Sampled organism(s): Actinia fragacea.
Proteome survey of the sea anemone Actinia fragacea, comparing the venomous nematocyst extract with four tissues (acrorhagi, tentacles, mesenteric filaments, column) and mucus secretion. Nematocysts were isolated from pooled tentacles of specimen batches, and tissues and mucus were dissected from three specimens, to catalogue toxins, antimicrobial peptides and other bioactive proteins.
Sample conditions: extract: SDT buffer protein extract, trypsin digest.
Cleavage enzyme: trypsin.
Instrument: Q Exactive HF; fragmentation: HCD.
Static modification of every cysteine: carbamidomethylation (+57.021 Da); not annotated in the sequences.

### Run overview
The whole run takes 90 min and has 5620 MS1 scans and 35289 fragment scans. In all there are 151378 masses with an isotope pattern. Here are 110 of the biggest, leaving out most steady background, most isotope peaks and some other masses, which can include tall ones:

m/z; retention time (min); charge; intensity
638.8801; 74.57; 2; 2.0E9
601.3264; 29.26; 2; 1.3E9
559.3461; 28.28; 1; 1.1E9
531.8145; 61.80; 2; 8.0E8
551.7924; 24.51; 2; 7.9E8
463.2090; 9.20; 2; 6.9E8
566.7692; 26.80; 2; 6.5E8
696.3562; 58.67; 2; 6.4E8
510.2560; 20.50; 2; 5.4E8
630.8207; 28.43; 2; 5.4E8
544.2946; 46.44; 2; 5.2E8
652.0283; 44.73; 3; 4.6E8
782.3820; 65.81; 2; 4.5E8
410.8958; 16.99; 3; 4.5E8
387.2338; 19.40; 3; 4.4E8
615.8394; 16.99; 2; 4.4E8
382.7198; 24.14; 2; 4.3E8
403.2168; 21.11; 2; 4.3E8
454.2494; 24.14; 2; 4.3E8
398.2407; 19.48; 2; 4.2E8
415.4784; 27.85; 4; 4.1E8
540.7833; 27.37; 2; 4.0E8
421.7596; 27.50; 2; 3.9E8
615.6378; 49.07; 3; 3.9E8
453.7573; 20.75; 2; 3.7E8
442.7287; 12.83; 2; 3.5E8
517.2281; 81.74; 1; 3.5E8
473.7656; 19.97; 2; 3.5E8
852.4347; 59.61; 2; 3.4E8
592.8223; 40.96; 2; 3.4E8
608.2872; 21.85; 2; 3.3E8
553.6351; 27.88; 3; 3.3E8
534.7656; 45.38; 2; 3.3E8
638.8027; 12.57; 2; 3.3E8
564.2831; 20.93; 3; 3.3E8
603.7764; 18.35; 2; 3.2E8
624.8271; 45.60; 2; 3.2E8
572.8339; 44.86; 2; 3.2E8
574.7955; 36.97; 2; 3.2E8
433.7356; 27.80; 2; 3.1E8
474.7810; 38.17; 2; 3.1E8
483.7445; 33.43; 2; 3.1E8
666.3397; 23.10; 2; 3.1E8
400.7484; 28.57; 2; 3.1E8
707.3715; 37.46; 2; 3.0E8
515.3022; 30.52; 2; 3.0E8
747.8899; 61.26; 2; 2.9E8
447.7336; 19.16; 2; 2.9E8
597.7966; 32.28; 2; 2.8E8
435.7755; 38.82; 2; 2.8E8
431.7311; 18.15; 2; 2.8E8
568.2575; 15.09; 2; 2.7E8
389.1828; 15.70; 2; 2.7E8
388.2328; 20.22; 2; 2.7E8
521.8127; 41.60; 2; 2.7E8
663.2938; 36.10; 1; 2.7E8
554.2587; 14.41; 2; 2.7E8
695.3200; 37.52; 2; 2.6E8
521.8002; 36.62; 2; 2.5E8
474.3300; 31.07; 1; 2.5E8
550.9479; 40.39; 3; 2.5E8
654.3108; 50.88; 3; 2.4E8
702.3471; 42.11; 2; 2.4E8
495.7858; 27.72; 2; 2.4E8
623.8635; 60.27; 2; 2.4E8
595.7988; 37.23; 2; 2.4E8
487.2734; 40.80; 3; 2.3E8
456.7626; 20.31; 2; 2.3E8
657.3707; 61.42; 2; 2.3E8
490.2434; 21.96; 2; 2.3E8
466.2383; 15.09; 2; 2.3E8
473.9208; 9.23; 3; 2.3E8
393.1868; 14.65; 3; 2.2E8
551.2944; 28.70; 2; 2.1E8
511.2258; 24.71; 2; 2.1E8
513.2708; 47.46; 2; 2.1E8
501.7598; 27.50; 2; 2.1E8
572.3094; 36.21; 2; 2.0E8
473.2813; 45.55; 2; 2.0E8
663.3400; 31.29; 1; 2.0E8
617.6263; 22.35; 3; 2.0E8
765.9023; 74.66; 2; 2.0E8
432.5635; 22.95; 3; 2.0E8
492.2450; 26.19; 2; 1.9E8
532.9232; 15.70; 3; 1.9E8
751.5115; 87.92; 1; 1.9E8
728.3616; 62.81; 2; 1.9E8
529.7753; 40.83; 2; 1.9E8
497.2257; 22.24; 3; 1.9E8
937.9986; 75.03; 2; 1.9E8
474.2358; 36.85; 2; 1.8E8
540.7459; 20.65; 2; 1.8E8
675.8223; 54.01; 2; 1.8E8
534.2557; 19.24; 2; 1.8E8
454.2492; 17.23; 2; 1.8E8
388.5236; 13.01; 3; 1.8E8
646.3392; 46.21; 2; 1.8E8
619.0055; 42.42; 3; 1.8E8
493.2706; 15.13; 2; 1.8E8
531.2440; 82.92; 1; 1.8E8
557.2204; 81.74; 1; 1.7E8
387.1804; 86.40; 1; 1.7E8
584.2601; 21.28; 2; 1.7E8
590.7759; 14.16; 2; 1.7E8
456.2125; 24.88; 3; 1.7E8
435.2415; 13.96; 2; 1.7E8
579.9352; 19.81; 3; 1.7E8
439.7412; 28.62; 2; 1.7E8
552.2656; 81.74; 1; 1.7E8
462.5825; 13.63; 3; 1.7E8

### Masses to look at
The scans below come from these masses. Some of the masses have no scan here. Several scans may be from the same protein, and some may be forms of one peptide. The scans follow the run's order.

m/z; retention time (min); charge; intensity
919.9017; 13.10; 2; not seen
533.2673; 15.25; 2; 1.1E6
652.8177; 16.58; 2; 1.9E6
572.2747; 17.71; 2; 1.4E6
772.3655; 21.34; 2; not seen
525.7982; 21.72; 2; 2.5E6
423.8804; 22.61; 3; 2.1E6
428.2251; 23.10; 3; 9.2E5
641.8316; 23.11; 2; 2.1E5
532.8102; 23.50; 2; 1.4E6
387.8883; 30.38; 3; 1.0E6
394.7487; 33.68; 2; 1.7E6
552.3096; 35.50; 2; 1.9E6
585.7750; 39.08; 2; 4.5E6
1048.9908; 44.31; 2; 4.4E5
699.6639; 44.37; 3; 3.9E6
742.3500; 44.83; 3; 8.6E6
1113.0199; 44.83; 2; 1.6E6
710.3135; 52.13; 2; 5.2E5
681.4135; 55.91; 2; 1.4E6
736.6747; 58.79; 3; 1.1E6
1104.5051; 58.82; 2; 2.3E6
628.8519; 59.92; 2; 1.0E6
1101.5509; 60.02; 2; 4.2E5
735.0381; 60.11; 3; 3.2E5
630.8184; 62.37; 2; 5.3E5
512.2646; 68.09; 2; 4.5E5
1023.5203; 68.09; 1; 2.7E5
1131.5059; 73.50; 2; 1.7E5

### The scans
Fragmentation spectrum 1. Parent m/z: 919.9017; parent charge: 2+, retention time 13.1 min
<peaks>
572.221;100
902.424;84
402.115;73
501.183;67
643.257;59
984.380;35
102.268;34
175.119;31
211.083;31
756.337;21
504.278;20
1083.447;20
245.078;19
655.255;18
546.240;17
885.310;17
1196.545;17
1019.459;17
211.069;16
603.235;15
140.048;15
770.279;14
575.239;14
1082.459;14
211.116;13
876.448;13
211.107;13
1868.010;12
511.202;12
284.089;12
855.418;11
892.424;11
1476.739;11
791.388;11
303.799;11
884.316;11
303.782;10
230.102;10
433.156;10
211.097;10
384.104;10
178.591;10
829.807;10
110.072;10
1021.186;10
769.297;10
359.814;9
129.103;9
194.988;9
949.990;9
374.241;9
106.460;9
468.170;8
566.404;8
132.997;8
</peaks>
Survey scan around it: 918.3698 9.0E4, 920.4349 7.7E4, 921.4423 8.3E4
Candidate sequences: none found

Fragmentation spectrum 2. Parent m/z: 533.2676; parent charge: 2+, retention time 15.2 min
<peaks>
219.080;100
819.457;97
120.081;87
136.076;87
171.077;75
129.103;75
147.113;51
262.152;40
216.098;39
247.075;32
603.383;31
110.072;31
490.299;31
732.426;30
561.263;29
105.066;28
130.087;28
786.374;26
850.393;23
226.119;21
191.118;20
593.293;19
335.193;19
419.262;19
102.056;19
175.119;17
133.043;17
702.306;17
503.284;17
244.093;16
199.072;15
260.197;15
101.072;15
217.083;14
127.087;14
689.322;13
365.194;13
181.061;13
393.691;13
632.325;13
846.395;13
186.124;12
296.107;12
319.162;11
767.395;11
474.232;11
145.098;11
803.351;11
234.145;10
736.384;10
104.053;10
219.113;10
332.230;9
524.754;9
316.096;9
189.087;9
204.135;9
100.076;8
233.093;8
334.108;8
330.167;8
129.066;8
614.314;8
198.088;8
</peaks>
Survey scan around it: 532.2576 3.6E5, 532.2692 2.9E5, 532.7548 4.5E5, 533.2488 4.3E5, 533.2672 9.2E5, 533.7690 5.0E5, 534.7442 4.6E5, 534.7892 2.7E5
Candidate sequences:
1. DMSELASGKK	0.99
Source protein: 3-hydroxyisobutyrate dehydrogenase (LOC116288581, A0A6P8H7F7, Actinia tenebrosa)
Annotated peaks:
102.056 → immonium E
104.053 → immonium M
129.103 → y1-H2O
130.087 → y1-NH3
147.113 → y1
198.088 → internal ASG-H2O
216.098 → internal ASG
219.080 → a2
247.075 → b2
316.096 → b3-H2O
330.167 → internal SEL
332.230 → y3
334.108 → b3
419.262 → y4
490.299 → y5
524.754 → p-NH3++
603.383 → y6
732.426 → y7
819.457 → y8

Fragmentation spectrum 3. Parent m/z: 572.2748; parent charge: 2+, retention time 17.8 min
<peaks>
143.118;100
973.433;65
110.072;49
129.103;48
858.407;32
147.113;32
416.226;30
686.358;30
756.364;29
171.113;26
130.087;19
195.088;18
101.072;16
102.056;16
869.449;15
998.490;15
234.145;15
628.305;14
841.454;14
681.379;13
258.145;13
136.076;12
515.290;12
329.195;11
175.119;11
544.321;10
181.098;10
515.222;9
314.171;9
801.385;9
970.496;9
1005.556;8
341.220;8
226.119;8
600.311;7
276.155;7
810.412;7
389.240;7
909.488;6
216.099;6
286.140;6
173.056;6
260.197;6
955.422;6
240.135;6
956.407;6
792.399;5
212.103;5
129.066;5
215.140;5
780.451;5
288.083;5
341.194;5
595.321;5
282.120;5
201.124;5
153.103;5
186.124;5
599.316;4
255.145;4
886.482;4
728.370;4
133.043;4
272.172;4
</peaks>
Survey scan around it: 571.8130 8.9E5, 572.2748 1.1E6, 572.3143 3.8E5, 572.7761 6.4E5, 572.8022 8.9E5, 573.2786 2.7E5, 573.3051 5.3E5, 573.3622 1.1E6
Candidate sequences:
1. GIDGDNGVSGPR	0.99
Source protein: Collagen alpha-5(IV) chain-like (LOC116303504, A0A6P8IPW2, Actinia tenebrosa)
Annotated peaks:
143.118 → a2
153.103 → b2-H2O
171.113 → b2
173.056 → internal DG
175.119 → y1
255.145 → y2-NH3
258.145 → a3
272.172 → y2
286.140 → b3
288.083 → internal DGD
329.195 → y3
416.226 → y4
515.290 → y5
686.358 → y7
801.385 → y8
858.407 → y9
955.422 → y10-H2O
956.407 → y10-NH3
973.433 → y10
Another precursor seems to contribute: DRDQLQLEK [z=2] - y1 147.113, y2 276.155, y3 389.240, b4 515.222, b5 628.305, b6 756.364, b7 869.449, b8 998.490

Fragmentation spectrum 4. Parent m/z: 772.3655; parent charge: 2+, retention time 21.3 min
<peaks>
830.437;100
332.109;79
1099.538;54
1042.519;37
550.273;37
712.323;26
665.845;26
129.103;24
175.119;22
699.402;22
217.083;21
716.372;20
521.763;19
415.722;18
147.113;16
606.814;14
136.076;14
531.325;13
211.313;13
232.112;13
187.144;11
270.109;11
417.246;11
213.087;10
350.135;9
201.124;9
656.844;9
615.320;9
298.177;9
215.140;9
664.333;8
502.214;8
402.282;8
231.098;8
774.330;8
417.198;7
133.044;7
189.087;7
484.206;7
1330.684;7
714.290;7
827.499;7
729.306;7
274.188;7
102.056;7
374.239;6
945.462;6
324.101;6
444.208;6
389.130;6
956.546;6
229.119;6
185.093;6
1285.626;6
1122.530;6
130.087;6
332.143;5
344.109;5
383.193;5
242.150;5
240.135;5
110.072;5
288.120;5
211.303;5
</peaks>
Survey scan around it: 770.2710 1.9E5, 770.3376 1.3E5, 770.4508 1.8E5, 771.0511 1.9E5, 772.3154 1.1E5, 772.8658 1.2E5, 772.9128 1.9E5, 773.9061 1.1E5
Candidate sequences:
1. SEDLGPDPSDEKVR	0.99
Source protein: Citrate synthase (LOC116294454, A0A6P8HZ75, Actinia tenebrosa)
Annotated peaks:
102.056 → immonium E
175.119 → y1
185.093 → internal PS
189.087 → a2
201.124 → internal DL-CO
213.087 → internal PD
217.083 → b2
229.119 → internal DL
270.109 → internal GPD
274.188 → y2
332.109 → b3
383.193 → internal DLGP
402.282 → y3
415.722 → y7++
484.206 → b5-H2O
502.214 → b5
521.763 → y9++
531.325 → y4
550.273 → y10++
606.814 → y11++
664.333 → y12++
714.290 → b7
830.437 → y7
945.462 → y8
1042.519 → y9
1099.538 → y10

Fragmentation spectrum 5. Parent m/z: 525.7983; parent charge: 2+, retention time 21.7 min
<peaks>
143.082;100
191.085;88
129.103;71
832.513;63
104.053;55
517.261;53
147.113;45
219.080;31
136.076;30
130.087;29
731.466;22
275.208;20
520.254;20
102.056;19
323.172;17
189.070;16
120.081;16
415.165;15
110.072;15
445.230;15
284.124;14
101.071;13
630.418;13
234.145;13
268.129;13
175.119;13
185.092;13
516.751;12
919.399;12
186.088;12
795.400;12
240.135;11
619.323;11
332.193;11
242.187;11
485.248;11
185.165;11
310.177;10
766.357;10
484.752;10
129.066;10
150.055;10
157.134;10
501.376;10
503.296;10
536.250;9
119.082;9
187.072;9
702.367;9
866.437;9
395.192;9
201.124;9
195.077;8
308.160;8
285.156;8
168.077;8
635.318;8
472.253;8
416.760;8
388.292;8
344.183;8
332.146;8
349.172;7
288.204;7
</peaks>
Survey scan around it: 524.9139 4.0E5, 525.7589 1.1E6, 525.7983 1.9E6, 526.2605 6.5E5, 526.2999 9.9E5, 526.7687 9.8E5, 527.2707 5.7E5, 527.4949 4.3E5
Candidate sequences:
1. SMTTELLKK	0.99
Source protein: Citrate synthase (LOC116294454, A0A6P8HZ75, Actinia tenebrosa)
Annotated peaks:
102.056 → immonium E
104.053 → immonium M
129.103 → y1-H2O
130.087 → y1-NH3
147.113 → y1
191.085 → a2
219.080 → b2
275.208 → y2
332.146 → internal TTE
344.183 → internal TEL
388.292 → y3
416.760 → y7++
445.230 → internal TTEL
501.376 → y4
630.418 → y5
731.466 → y6
832.513 → y7

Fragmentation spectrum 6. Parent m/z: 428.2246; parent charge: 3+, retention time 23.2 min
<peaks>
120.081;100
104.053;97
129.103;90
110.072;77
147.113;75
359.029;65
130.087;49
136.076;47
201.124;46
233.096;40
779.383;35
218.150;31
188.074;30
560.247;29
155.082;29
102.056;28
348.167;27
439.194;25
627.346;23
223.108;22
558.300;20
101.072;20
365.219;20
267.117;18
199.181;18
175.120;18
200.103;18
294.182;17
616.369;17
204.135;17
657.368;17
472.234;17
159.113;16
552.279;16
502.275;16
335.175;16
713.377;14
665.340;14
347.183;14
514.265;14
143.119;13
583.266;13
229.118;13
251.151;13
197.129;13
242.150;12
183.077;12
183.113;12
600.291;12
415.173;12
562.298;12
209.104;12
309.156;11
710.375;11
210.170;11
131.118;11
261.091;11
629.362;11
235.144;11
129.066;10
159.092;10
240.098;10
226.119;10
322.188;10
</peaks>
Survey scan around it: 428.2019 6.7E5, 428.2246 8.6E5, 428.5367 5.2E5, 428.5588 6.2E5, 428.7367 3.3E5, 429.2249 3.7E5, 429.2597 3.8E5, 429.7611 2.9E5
Candidate sequences:
1. QAEQILQHMGK	0.99
Source protein: 3-hydroxyisobutyrate dehydrogenase (LOC116288581, A0A6P8H7F7, Actinia tenebrosa)
Annotated peaks:
101.072 → a1
102.056 → immonium E
104.053 → immonium M
110.072 → immonium H
129.103 → y1-H2O
130.087 → y1-NH3
147.113 → y1
183.077 → b2-NH3
200.103 → b2
204.135 → y2
335.175 → y3
439.194 → b4-H2O
472.234 → y4
552.279 → b5-H2O
583.266 → y5-NH3
600.291 → y5
713.377 → y6

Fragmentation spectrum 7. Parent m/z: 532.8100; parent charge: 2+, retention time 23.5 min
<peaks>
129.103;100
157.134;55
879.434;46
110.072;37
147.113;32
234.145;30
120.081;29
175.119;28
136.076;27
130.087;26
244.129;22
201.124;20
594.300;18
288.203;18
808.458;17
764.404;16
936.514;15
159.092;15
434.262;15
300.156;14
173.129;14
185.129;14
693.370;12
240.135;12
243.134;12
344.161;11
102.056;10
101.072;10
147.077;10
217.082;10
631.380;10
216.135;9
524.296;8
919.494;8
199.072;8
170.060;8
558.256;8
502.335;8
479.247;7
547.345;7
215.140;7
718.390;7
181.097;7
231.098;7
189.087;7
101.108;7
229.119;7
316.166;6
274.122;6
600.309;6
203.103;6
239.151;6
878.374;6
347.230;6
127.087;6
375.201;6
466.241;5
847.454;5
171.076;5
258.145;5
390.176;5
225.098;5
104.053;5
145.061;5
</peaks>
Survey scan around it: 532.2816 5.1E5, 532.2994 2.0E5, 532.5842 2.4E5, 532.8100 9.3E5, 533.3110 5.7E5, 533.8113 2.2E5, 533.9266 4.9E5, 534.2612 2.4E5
Candidate sequences:
1. KQNFLSLSK	0.99
Source protein: alpha-amylase (LOC116304352, A0A6P8IUW2, Actinia tenebrosa)
Annotated peaks:
101.072 → immonium Q
101.108 → a1
120.081 → immonium F
129.103 → y1-H2O
130.087 → y1-NH3
147.113 → y1
216.135 → y2-H2O
234.145 → y2
239.151 → b2-H2O
240.135 → b2-NH3
347.230 → y3
375.201 → internal NFL
390.176 → internal QNF
434.262 → y4
524.296 → p-NH3++
547.345 → y5
718.390 → b6
808.458 → y7
919.494 → y8-NH3
936.514 → y8

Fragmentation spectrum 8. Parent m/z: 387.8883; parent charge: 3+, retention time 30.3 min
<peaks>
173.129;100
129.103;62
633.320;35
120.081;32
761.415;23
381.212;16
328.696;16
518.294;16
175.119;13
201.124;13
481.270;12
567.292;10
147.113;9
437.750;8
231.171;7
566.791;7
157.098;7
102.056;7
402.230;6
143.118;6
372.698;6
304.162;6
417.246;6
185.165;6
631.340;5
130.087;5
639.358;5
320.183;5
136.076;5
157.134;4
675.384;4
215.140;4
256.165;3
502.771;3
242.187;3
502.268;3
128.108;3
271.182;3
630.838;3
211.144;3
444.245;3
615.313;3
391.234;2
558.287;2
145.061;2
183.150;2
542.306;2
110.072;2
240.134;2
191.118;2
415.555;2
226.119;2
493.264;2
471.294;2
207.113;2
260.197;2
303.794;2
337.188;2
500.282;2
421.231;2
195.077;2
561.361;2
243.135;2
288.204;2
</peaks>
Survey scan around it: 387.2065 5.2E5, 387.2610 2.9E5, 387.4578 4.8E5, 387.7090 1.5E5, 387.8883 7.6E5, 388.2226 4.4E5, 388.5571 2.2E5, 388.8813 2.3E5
Candidate sequences: unknown

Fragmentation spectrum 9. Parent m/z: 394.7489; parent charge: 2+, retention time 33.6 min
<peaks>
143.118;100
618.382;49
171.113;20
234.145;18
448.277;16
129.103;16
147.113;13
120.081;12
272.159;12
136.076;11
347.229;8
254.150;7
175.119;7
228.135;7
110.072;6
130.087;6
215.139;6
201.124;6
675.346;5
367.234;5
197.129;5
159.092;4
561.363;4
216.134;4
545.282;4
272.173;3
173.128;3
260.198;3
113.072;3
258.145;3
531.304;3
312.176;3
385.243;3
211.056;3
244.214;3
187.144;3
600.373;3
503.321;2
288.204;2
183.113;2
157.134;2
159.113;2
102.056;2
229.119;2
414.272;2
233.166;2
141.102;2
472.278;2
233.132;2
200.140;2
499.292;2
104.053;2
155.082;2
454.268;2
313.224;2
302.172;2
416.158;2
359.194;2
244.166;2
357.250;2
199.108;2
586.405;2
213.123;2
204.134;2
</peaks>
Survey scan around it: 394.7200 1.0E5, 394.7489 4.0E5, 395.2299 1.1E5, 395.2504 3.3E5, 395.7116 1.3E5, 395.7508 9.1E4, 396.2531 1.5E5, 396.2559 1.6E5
Candidate sequences:
1. GLGITLSK	0.95
Source protein: NADH-ubiquinone oxidoreductase subunit 8-like (LOC116290328, A0A6P8HC32, Actinia tenebrosa)
Annotated peaks:
129.103 → y1-H2O
130.087 → y1-NH3
143.118 → a2
147.113 → y1
171.113 → b2
173.128 → internal LS-CO
183.113 → internal LS-H2O
187.144 → internal IT-CO
197.129 → internal IT-H2O
200.140 → a3
201.124 → internal LS
215.139 → internal IT
216.134 → y2-H2O
228.135 → b3
234.145 → y2
254.150 → internal GIT-H2O
272.159 → internal GIT
302.172 → internal TLS
347.229 → y3
385.243 → internal LGIT
448.277 → y4
561.363 → y5
600.373 → y6-H2O
618.382 → y6

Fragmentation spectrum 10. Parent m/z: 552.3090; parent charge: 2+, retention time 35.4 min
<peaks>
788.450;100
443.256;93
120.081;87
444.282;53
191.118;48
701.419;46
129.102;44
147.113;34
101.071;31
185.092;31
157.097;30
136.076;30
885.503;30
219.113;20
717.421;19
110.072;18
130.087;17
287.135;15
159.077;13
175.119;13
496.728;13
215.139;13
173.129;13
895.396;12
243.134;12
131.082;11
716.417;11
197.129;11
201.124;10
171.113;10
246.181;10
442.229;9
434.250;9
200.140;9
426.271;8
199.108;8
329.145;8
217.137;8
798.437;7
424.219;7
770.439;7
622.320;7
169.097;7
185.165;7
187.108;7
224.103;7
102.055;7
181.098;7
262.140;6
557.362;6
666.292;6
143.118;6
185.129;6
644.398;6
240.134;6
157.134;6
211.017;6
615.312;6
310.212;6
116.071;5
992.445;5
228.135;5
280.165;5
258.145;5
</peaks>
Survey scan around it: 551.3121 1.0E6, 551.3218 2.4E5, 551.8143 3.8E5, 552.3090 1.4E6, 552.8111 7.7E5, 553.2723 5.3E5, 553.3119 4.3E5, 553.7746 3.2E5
Candidate sequences:
1. FAPSGSLPTVK	0.99
Source protein: alpha-amylase (LOC116304352, A0A6P8IUW2, Actinia tenebrosa)
Annotated peaks:
120.081 → immonium F
129.102 → y1-H2O
130.087 → y1-NH3
147.113 → y1
157.097 → internal PS-CO
169.097 → internal AP
171.113 → internal PT-CO
173.129 → internal SL-CO
181.098 → internal PT-H2O
185.092 → internal PS
191.118 → a2
199.108 → internal PT
201.124 → internal SL
219.113 → b2
240.134 → internal GSL-H2O
246.181 → y2
258.145 → internal GSL
329.145 → internal PSGS
426.271 → y4-H2O
434.250 → y9-H2O++
442.229 → internal PSGSL
443.256 → y9++
444.282 → y4
557.362 → y5
644.398 → y6
701.419 → y7
770.439 → y8-H2O
788.450 → y8
885.503 → y9

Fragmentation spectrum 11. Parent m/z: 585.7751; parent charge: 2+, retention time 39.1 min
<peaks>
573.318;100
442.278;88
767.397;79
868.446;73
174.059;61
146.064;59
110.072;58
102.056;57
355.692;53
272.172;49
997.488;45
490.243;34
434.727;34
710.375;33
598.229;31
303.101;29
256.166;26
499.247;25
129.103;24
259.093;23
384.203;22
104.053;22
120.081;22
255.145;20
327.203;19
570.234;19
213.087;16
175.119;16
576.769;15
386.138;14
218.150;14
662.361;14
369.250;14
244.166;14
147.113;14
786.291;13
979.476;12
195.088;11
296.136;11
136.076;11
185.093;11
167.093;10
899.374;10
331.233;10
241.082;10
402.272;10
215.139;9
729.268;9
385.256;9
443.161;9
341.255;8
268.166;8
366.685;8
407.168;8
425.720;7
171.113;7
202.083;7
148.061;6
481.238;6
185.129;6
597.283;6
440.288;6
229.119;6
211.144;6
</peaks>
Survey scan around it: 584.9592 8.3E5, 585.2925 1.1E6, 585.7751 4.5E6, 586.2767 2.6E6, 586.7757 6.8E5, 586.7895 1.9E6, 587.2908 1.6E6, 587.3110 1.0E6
Candidate sequences:
1. [+42.0106]-METGHMGLPR	0.99
Source protein: Catenin beta-like (LOC116295444, A0A6P8I2I0, Actinia tenebrosa)
Annotated peaks:
102.056 → immonium E
104.053 → immonium M
110.072 → immonium H
146.064 → a1
167.093 → internal GH-CO
171.113 → internal GL
174.059 → b1
175.119 → y1
195.088 → internal GH
211.144 → internal LP
255.145 → y2-NH3
268.166 → internal GLP
272.172 → y2
296.136 → internal TGH
303.101 → b2
355.692 → y6++
384.203 → y7++
385.256 → y3
386.138 → b3-H2O
425.720 → y8-H2O++
434.727 → y8++
442.278 → y4
443.161 → b4-H2O
490.243 → y9-H2O++
499.247 → y9++
570.234 → a5
573.318 → y5
576.769 → p-H2O++
598.229 → b5
710.375 → y6
729.268 → b6
767.397 → y7
786.291 → b7
868.446 → y8
899.374 → b8
979.476 → y9-H2O
997.488 → y9

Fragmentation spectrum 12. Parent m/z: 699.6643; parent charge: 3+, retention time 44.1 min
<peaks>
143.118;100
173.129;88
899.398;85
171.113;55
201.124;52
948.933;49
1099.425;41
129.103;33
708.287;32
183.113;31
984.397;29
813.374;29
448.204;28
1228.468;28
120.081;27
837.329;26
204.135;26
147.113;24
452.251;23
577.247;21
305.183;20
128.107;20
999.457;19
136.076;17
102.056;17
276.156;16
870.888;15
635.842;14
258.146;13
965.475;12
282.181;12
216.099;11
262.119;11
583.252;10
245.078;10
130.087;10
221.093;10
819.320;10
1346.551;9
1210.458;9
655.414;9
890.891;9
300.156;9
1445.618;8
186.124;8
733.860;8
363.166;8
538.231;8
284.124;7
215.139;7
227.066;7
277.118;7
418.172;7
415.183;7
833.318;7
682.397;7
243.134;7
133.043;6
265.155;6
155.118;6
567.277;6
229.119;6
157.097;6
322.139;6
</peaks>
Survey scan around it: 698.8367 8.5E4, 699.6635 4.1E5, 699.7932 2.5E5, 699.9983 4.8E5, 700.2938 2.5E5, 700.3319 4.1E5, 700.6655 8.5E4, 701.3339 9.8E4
Candidate sequences:
1. VTVGDCNTERPGMIDFTGK	0.99
Source protein: Acyl-CoA-binding protein-like (LOC116298362, A0A6P8I5E6, Actinia tenebrosa)
Annotated peaks:
102.056 → immonium E
120.081 → immonium F
129.103 → y1-H2O
130.087 → y1-NH3
133.043 → immonium C(cam)
147.113 → y1
157.097 → internal VG
173.129 → a2
183.113 → b2-H2O
186.124 → y2-H2O
201.124 → b2
204.135 → y2
216.099 → internal NT
229.119 → internal ID
258.146 → internal TVG
282.181 → b3-H2O
305.183 → y3
452.251 → y4
567.277 → y5
813.374 → y14++
870.888 → y15++
890.891 → y16-NH3++
899.398 → y16++
948.933 → y17++
965.475 → y9
999.457 → y18++

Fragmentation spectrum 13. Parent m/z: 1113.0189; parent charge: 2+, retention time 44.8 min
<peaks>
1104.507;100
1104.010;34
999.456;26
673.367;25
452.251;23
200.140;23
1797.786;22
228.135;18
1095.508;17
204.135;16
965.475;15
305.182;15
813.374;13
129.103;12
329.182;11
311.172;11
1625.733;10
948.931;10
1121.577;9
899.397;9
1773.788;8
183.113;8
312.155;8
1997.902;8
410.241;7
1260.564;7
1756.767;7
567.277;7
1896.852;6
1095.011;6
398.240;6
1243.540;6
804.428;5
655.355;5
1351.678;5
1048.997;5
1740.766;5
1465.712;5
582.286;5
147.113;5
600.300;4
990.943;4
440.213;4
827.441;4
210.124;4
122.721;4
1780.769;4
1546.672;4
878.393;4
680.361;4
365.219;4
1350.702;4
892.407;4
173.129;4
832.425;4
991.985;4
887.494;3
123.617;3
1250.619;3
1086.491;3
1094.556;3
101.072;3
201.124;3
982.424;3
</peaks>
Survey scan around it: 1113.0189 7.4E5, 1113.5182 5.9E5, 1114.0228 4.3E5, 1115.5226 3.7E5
Compared with scan 12, the neutral mass is about 128.05 Da heavier. Shared peaks include that scan's y3, y4, y5, y9, y14++, y16++, y17++ and y18++. Shifted by that mass: scan 12's b2 to 329.182 (b3 here).
Candidate sequences:
1. QVTVGDCNTERPGMIDFTGK	0.99
Source protein: Acyl-CoA-binding protein-like (LOC116298362, A0A6P8I5E6, Actinia tenebrosa)
Annotated peaks:
101.072 → a1
129.103 → y1-H2O
147.113 → y1
173.129 → internal VT-CO
183.113 → internal VT-H2O
200.140 → a2
201.124 → internal VT
204.135 → y2
210.124 → b2-H2O
228.135 → b2
305.182 → y3
311.172 → b3-H2O
312.155 → b3-NH3
329.182 → b3
410.241 → b4-H2O
452.251 → y4
567.277 → y5
582.286 → b6-H2O
600.300 → b6
680.361 → y6
813.374 → y14++
878.393 → b16-H2O++
899.397 → y16++
948.931 → y17++
965.475 → y9
990.943 → y18-NH3++
999.456 → y18++
1048.997 → y19++
1104.010 → p-H2O++
1104.507 → p-NH3++
1121.577 → y10
1243.540 → b11-NH3
1250.619 → y11
1260.564 → b11
1351.678 → y12
1465.712 → y13
1625.733 → y14
1740.766 → y15
1756.767 → b16-NH3
1773.788 → b16
1780.769 → y16-NH3
1797.786 → y16
1896.852 → y17
1997.902 → y18

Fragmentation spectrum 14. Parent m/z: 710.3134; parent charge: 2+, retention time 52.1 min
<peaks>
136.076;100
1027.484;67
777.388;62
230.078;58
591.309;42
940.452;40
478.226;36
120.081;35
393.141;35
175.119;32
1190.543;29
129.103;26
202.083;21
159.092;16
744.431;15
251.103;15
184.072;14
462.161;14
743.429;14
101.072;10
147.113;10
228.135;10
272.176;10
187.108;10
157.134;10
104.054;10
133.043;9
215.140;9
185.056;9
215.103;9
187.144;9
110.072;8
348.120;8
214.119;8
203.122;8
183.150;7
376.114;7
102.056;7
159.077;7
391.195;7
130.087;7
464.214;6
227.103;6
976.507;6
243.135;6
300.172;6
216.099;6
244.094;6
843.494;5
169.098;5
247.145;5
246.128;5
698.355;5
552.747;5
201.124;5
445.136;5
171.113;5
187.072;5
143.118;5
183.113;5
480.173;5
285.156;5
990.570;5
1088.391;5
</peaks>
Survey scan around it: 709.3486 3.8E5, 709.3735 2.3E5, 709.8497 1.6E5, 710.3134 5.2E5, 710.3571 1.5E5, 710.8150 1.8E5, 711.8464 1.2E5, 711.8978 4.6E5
Candidate sequences:
1. NDYSYWLSTDR	0.99
Source protein: Collagen alpha-5(IV) chain-like (LOC116303504, A0A6P8IPW2, Actinia tenebrosa)
Annotated peaks:
136.076 → immonium Y
159.092 → immonium W
175.119 → y1
183.113 → internal LS-H2O
201.124 → internal LS
202.083 → a2
230.078 → b2
251.103 → internal YS
272.176 → internal WL-CO
300.172 → internal WL
376.114 → b3-NH3
391.195 → y3
393.141 → b3
462.161 → b4-H2O
478.226 → y4
480.173 → b4
591.309 → y5
777.388 → y6
940.452 → y7
1027.484 → y8
1190.543 → y9

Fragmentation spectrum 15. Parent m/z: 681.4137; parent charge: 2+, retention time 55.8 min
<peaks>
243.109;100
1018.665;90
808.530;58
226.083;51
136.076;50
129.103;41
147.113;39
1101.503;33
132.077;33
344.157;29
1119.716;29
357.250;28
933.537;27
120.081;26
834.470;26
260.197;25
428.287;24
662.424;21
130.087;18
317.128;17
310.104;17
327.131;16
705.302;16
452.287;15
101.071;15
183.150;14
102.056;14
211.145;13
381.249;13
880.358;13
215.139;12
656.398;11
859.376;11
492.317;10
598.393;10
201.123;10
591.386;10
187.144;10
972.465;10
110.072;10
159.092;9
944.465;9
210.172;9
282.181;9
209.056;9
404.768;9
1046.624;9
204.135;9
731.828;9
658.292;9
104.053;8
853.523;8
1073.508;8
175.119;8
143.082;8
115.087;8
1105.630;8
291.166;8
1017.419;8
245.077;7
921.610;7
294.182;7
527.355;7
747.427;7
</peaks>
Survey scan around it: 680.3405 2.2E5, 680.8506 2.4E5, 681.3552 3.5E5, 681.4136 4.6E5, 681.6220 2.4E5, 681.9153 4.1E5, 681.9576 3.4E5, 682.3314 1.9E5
Candidate sequences:
1. NQTPLPLAVAPLK	0.99
Source protein: Collagen alpha-5(IV) chain-like (LOC116303504, A0A6P8IPW2, Actinia tenebrosa)
Annotated peaks:
101.071 → immonium Q
129.103 → y1-H2O
130.087 → y1-NH3
147.113 → y1
183.150 → internal PL-CO
211.145 → internal PL
226.083 → b2-NH3
243.109 → b2
260.197 → y2
282.181 → internal PLA
327.131 → b3-NH3
344.157 → b3
357.250 → y3
381.249 → internal PLAV
404.768 → y8++
428.287 → y4
452.287 → internal PLAVA
492.317 → internal PLPLA
527.355 → y5
591.386 → internal PLPLAV
598.393 → y6
808.530 → y8
921.610 → y9
1018.665 → y10
1119.716 → y11

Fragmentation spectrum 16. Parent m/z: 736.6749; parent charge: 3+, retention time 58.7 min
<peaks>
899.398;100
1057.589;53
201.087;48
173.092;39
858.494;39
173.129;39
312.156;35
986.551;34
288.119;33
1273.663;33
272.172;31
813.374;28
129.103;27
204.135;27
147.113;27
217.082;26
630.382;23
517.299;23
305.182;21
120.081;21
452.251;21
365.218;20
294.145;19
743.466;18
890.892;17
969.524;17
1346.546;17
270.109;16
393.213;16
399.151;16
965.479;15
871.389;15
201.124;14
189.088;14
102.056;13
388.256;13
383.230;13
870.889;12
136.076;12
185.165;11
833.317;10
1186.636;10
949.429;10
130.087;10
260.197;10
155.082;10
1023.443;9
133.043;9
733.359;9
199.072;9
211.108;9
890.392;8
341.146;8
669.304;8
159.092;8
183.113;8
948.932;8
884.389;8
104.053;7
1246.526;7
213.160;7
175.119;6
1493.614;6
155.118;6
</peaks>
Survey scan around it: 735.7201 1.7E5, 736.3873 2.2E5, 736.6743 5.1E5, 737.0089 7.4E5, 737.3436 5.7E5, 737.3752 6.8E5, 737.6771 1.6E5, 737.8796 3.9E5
Relative to scan 13, this peptide measures about 17.02 Da lighter. Shared peaks include scan 13's y1, y2, y3, y4, y9, y14++, y16++ and y17++. Shifted by that mass: scan 13's b2 to 211.108, b3 to 312.156.
Candidate sequences:
1. [-17.0265]-QVTVGDCNTERPGMIDFTGK	0.99
Source protein: Acyl-CoA-binding protein-like (LOC116298362, A0A6P8I5E6, Actinia tenebrosa)
Annotated peaks:
102.056 → immonium E
104.053 → immonium M
120.081 → immonium F
129.103 → y1-H2O
130.087 → y1-NH3
133.043 → immonium C(cam)
147.113 → y1
183.113 → a2
204.135 → y2
211.108 → b2
294.145 → b3-H2O
305.182 → y3
312.156 → b3
393.213 → b4-H2O
452.251 → y4
733.359 → y13++
813.374 → y14++
870.889 → y15++
871.389 → y15++ isotope
890.392 → y16-H2O++
890.892 → y16-NH3++
899.398 → y16++
948.932 → y17++
949.429 → y17++ isotope
965.479 → y9

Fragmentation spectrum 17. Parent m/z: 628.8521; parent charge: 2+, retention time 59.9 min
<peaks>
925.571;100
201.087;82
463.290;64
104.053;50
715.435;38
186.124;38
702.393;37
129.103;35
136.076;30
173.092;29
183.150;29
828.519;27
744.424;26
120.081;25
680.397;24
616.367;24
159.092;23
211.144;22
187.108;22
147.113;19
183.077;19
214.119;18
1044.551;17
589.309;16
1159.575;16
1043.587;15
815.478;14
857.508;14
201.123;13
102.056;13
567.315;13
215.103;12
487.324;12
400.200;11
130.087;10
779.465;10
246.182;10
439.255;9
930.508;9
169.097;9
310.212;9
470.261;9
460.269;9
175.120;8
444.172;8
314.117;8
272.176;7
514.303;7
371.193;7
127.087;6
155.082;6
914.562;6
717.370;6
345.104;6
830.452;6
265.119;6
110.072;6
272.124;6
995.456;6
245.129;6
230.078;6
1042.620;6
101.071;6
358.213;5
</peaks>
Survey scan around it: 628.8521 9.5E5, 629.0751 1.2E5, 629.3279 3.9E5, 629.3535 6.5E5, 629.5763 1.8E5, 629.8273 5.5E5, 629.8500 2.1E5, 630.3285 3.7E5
Candidate sequences:
1. NVWIGLNDVVK	0.85
2. other	0.15
Source protein: Uncharacterized protein LOC116296723 (LOC116296723, A0A6P8HW64, Actinia tenebrosa)
Annotated peaks:
129.103 → y1-H2O
130.087 → y1-NH3
147.113 → y1
159.092 → immonium W
186.124 → a2
214.119 → b2
246.182 → y2
400.200 → b3
744.424 → y7
857.508 → y8
1043.587 → y9

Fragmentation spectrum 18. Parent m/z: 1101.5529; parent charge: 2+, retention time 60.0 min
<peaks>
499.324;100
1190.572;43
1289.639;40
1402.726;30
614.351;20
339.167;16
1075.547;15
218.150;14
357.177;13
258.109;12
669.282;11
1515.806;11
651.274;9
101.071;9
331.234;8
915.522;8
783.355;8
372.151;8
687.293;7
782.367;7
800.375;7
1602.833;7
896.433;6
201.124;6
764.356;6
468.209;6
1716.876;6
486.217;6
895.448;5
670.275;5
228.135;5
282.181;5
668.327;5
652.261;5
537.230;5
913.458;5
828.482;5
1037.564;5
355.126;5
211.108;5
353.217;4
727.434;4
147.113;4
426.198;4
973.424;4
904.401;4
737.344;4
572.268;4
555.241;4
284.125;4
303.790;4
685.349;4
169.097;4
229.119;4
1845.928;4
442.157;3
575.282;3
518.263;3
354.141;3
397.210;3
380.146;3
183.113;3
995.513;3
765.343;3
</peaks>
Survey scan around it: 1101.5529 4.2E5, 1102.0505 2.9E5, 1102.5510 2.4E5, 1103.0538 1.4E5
Candidate sequences:
1. EVQENSLLVDCSTIDPAIAK	0.99
Source protein: 3-hydroxyisobutyrate dehydrogenase (LOC116288581, A0A6P8H7F7, Actinia tenebrosa)
Annotated peaks:
101.071 → immonium Q
147.113 → y1
169.097 → internal PA
201.124 → a2
211.108 → b2-H2O
218.150 → y2
228.135 → internal VQ
229.119 → b2
258.109 → internal QE
282.181 → internal PAI
284.125 → internal DPA
331.234 → y3
339.167 → b3-H2O
353.217 → internal PAIA
354.141 → internal QEN-H2O
357.177 → b3
372.151 → internal QEN
397.210 → internal IDPA
468.209 → b4-H2O
486.217 → b4
499.324 → y5
614.351 → y6
669.282 → b6-H2O
670.275 → b6-NH3
687.293 → b6
727.434 → y7
782.367 → b7-H2O
783.355 → b7-NH3
800.375 → b7
828.482 → y8
895.448 → b8-H2O
896.433 → b8-NH3
913.458 → b8
915.522 → y9
995.513 → b9-NH3
1075.547 → y10
1190.572 → y11
1289.639 → y12
1402.726 → y13
1515.806 → y14
1602.833 → y15
1716.876 → y16
1845.928 → y17

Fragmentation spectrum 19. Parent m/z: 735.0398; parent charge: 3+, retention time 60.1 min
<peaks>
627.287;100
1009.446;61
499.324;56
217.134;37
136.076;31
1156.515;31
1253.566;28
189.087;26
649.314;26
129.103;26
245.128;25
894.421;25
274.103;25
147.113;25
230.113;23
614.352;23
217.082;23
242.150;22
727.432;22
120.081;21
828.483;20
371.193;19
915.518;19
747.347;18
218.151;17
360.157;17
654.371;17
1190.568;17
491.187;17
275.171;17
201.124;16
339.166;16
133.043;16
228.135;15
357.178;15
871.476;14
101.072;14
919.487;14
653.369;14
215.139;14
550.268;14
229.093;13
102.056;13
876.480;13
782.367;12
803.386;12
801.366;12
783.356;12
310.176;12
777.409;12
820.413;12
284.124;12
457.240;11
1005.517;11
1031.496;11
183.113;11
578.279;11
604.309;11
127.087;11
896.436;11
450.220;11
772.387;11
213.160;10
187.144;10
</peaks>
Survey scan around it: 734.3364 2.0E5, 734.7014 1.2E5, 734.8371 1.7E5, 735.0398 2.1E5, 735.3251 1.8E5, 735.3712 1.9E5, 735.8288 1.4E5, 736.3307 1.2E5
Candidate sequences:
1. EVQENSLLVDCSTIDPAIAK via the M+1 peak	0.85
2. other	0.15
Source protein: 3-hydroxyisobutyrate dehydrogenase (LOC116288581, A0A6P8H7F7, Actinia tenebrosa)
Annotated peaks:
101.072 → immonium Q
102.056 → a1
129.103 → y1-H2O
133.043 → immonium C(cam)
147.113 → y1
201.124 → a2
218.151 → y2
284.124 → internal DPA
339.166 → b3-H2O
357.178 → b3
499.324 → y5
614.352 → y6
727.432 → y7
782.367 → b7-H2O
783.356 → b7-NH3
828.483 → y8
896.436 → b8-NH3
915.518 → y9
1190.568 → y11

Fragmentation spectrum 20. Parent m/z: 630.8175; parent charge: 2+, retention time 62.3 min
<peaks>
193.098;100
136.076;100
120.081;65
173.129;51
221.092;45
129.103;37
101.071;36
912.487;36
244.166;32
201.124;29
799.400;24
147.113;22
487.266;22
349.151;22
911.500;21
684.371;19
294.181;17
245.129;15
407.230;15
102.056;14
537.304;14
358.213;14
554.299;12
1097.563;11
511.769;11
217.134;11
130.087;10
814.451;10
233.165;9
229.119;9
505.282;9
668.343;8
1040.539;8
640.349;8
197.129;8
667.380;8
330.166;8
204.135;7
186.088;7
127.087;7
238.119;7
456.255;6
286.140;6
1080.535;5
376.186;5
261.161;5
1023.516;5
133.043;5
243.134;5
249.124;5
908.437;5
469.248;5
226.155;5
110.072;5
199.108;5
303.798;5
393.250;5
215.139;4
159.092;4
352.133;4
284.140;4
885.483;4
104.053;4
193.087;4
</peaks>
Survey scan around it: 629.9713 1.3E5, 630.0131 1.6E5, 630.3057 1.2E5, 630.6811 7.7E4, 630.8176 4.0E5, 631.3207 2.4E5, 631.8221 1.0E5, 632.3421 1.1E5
Candidate sequences:
1. YGQLDFGSVFK	0.99
Source protein: 3-hydroxyisobutyrate dehydrogenase (LOC116288581, A0A6P8H7F7, Actinia tenebrosa)
Annotated peaks:
101.071 → immonium Q
120.081 → immonium F
129.103 → y1-H2O
130.087 → y1-NH3
136.076 → immonium Y
147.113 → y1
186.088 → internal GQ
193.098 → a2
201.124 → internal LD-CO
221.092 → b2
229.119 → internal LD
294.181 → y2
349.151 → b3
376.186 → internal LDF
393.250 → y3
511.769 → y9-H2O++
537.304 → y5
684.371 → y6
799.400 → y7
912.487 → y8
1023.516 → y9-NH3
1040.539 → y9
1080.535 → y10-NH3
1097.563 → y10

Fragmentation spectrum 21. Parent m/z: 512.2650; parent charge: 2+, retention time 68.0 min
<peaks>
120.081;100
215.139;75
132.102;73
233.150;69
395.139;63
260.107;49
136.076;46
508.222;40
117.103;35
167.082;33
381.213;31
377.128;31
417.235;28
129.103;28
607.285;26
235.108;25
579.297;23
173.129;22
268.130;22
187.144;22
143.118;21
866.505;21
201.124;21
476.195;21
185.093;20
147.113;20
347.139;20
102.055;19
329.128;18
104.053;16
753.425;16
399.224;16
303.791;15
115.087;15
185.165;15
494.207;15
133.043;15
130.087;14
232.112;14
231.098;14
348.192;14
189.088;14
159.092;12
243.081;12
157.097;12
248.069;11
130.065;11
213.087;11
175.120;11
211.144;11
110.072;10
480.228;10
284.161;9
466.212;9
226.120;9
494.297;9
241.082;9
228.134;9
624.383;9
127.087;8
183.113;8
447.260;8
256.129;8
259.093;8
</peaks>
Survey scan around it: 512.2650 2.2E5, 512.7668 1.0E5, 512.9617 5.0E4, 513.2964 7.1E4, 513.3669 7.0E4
Candidate sequences:
1. VCSFLPSTI	0.99
Source protein: Prosaposin-like (LOC116298099, A0A6P8I3B0, Actinia tenebrosa)
Annotated peaks:
120.081 → immonium F
132.102 → y1
133.043 → immonium C(cam)
215.139 → y2-H2O
232.112 → a2
233.150 → y2
260.107 → b2
329.128 → b3-H2O
347.139 → b3
348.192 → internal SFL
377.128 → internal CSF-H2O
395.139 → internal CSF
399.224 → y4-H2O
417.235 → y4
466.212 → a4
476.195 → b4-H2O
494.207 → b4
508.222 → internal CSFL

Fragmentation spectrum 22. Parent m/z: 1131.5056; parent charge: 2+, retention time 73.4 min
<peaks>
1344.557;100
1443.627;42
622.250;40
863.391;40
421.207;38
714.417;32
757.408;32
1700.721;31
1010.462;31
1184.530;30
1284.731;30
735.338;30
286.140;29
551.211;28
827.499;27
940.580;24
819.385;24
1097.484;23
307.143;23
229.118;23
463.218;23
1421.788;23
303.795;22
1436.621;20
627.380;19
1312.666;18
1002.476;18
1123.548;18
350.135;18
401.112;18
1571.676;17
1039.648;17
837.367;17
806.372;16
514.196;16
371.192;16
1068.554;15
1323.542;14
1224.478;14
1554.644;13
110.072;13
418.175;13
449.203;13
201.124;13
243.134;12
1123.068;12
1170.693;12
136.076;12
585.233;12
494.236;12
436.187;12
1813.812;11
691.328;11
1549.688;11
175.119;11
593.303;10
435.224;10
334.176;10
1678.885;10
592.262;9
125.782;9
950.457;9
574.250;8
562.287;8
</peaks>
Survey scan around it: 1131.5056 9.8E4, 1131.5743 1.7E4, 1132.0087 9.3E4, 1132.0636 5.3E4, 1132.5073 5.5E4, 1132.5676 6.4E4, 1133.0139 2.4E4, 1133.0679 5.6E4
Candidate sequences:
1. VEGYLEQVCSSFGALADECK	0.99
Source protein: Prosaposin-like (LOC116298099, A0A6P8I3B0, Actinia tenebrosa)
Annotated peaks:
136.076 → immonium Y
201.124 → a2
229.118 → b2
243.134 → internal LE
286.140 → b3
307.143 → y2
334.176 → internal GYL
350.135 → internal EGY
371.192 → internal LEQ
418.175 → y3-H2O
421.207 → a4
436.187 → y3
449.203 → b4
463.218 → internal EGYL
551.211 → y4
562.287 → b5
622.250 → y5
691.328 → b6
735.338 → y6
806.372 → y7
819.385 → b7
863.391 → y8
1010.462 → y9
1097.484 → y10
1184.530 → y11
1344.557 → y12
1443.627 → y13
1554.644 → y14-NH3
1571.676 → y14
1700.721 → y15
1813.812 → y16

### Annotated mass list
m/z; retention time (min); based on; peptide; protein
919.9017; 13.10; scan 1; unlabelled; -
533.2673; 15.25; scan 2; DMSELASGKK; 3-hydroxyisobutyrate dehydrogenase (A0A6P8H7F7)
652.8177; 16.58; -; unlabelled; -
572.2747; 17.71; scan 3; GIDGDNGVSGPR; Collagen alpha-5(IV) chain-like (A0A6P8IPW2)
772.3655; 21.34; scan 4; SEDLGPDPSDEKVR; Citrate synthase (A0A6P8HZ75)
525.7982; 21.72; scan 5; SMTTELLKK; Citrate synthase (A0A6P8HZ75)
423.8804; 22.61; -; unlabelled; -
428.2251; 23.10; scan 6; QAEQILQHMGK; 3-hydroxyisobutyrate dehydrogenase (A0A6P8H7F7)
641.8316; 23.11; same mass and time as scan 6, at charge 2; QAEQILQHMGK; 3-hydroxyisobutyrate dehydrogenase (A0A6P8H7F7)
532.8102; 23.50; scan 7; KQNFLSLSK; alpha-amylase (A0A6P8IUW2)
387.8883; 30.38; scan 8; unlabelled; -
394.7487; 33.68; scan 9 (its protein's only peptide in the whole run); GLGITLSK; NADH-ubiquinone oxidoreductase subunit 8-like (A0A6P8HC32) (rests on one peptide)
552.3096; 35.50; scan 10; FAPSGSLPTVK; alpha-amylase (A0A6P8IUW2)
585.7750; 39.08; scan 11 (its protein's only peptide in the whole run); [+42.0106]-METGHMGLPR; Catenin beta-like (A0A6P8I2I0) (rests on one peptide)
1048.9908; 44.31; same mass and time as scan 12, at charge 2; VTVGDCNTERPGMIDFTGK; Acyl-CoA-binding protein-like (A0A6P8I5E6)
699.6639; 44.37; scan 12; VTVGDCNTERPGMIDFTGK; Acyl-CoA-binding protein-like (A0A6P8I5E6)
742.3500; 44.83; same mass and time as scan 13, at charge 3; QVTVGDCNTERPGMIDFTGK; Acyl-CoA-binding protein-like (A0A6P8I5E6)
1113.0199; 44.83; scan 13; QVTVGDCNTERPGMIDFTGK; Acyl-CoA-binding protein-like (A0A6P8I5E6)
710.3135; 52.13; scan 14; NDYSYWLSTDR; Collagen alpha-5(IV) chain-like (A0A6P8IPW2)
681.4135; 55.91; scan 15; NQTPLPLAVAPLK; Collagen alpha-5(IV) chain-like (A0A6P8IPW2)
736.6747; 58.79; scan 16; [-17.0265]-QVTVGDCNTERPGMIDFTGK; Acyl-CoA-binding protein-like (A0A6P8I5E6)
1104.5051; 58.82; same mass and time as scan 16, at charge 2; [-17.0265]-QVTVGDCNTERPGMIDFTGK; Acyl-CoA-binding protein-like (A0A6P8I5E6)
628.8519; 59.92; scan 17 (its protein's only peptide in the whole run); NVWIGLNDVVK; Uncharacterized protein LOC116296723 (A0A6P8HW64) (rests on one peptide)
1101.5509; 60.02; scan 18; EVQENSLLVDCSTIDPAIAK; 3-hydroxyisobutyrate dehydrogenase (A0A6P8H7F7)
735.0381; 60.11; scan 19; EVQENSLLVDCSTIDPAIAK via the M+1 peak; 3-hydroxyisobutyrate dehydrogenase (A0A6P8H7F7)
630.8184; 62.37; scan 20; YGQLDFGSVFK; 3-hydroxyisobutyrate dehydrogenase (A0A6P8H7F7)
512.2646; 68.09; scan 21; VCSFLPSTI; Prosaposin-like (A0A6P8I3B0)
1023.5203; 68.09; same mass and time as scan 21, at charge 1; VCSFLPSTI; Prosaposin-like (A0A6P8I3B0)
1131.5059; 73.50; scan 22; VEGYLEQVCSSFGALADECK; Prosaposin-like (A0A6P8I3B0)

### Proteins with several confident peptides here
- Scans 2, 6, 18, 19 and 20: 4 peptides of 3-hydroxyisobutyrate dehydrogenase (LOC116288581, A0A6P8H7F7, Actinia tenebrosa). These scans cover residues 115-144, 177-187 and 311-321 of its 329 residues.
- Scans 3, 14 and 15: 3 peptides of Collagen alpha-5(IV) chain-like (LOC116303504, A0A6P8IPW2, Actinia tenebrosa). These scans cover residues 1083-1095, 1557-1568 and 1783-1793 of its 1977 residues.
- Scans 4 and 5: 2 peptides of Citrate synthase (LOC116294454, A0A6P8HZ75, Actinia tenebrosa). These scans cover residues 323-336 and 458-466 of its 470 residues.
- Scans 7 and 10: 2 peptides of alpha-amylase (LOC116304352, A0A6P8IUW2, Actinia tenebrosa). These scans cover residues 45-55 and 300-308 of its 521 residues.
- Scans 12, 13 and 16: 2 peptides of Acyl-CoA-binding protein-like (LOC116298362, A0A6P8I5E6, Actinia tenebrosa). These scans cover residues 33-52 of its 87 residues.
- Scans 21 and 22: 2 peptides of Prosaposin-like (LOC116298099, A0A6P8I3B0, Actinia tenebrosa). These scans cover residues 86-105 and 210-218 of its 398 residues.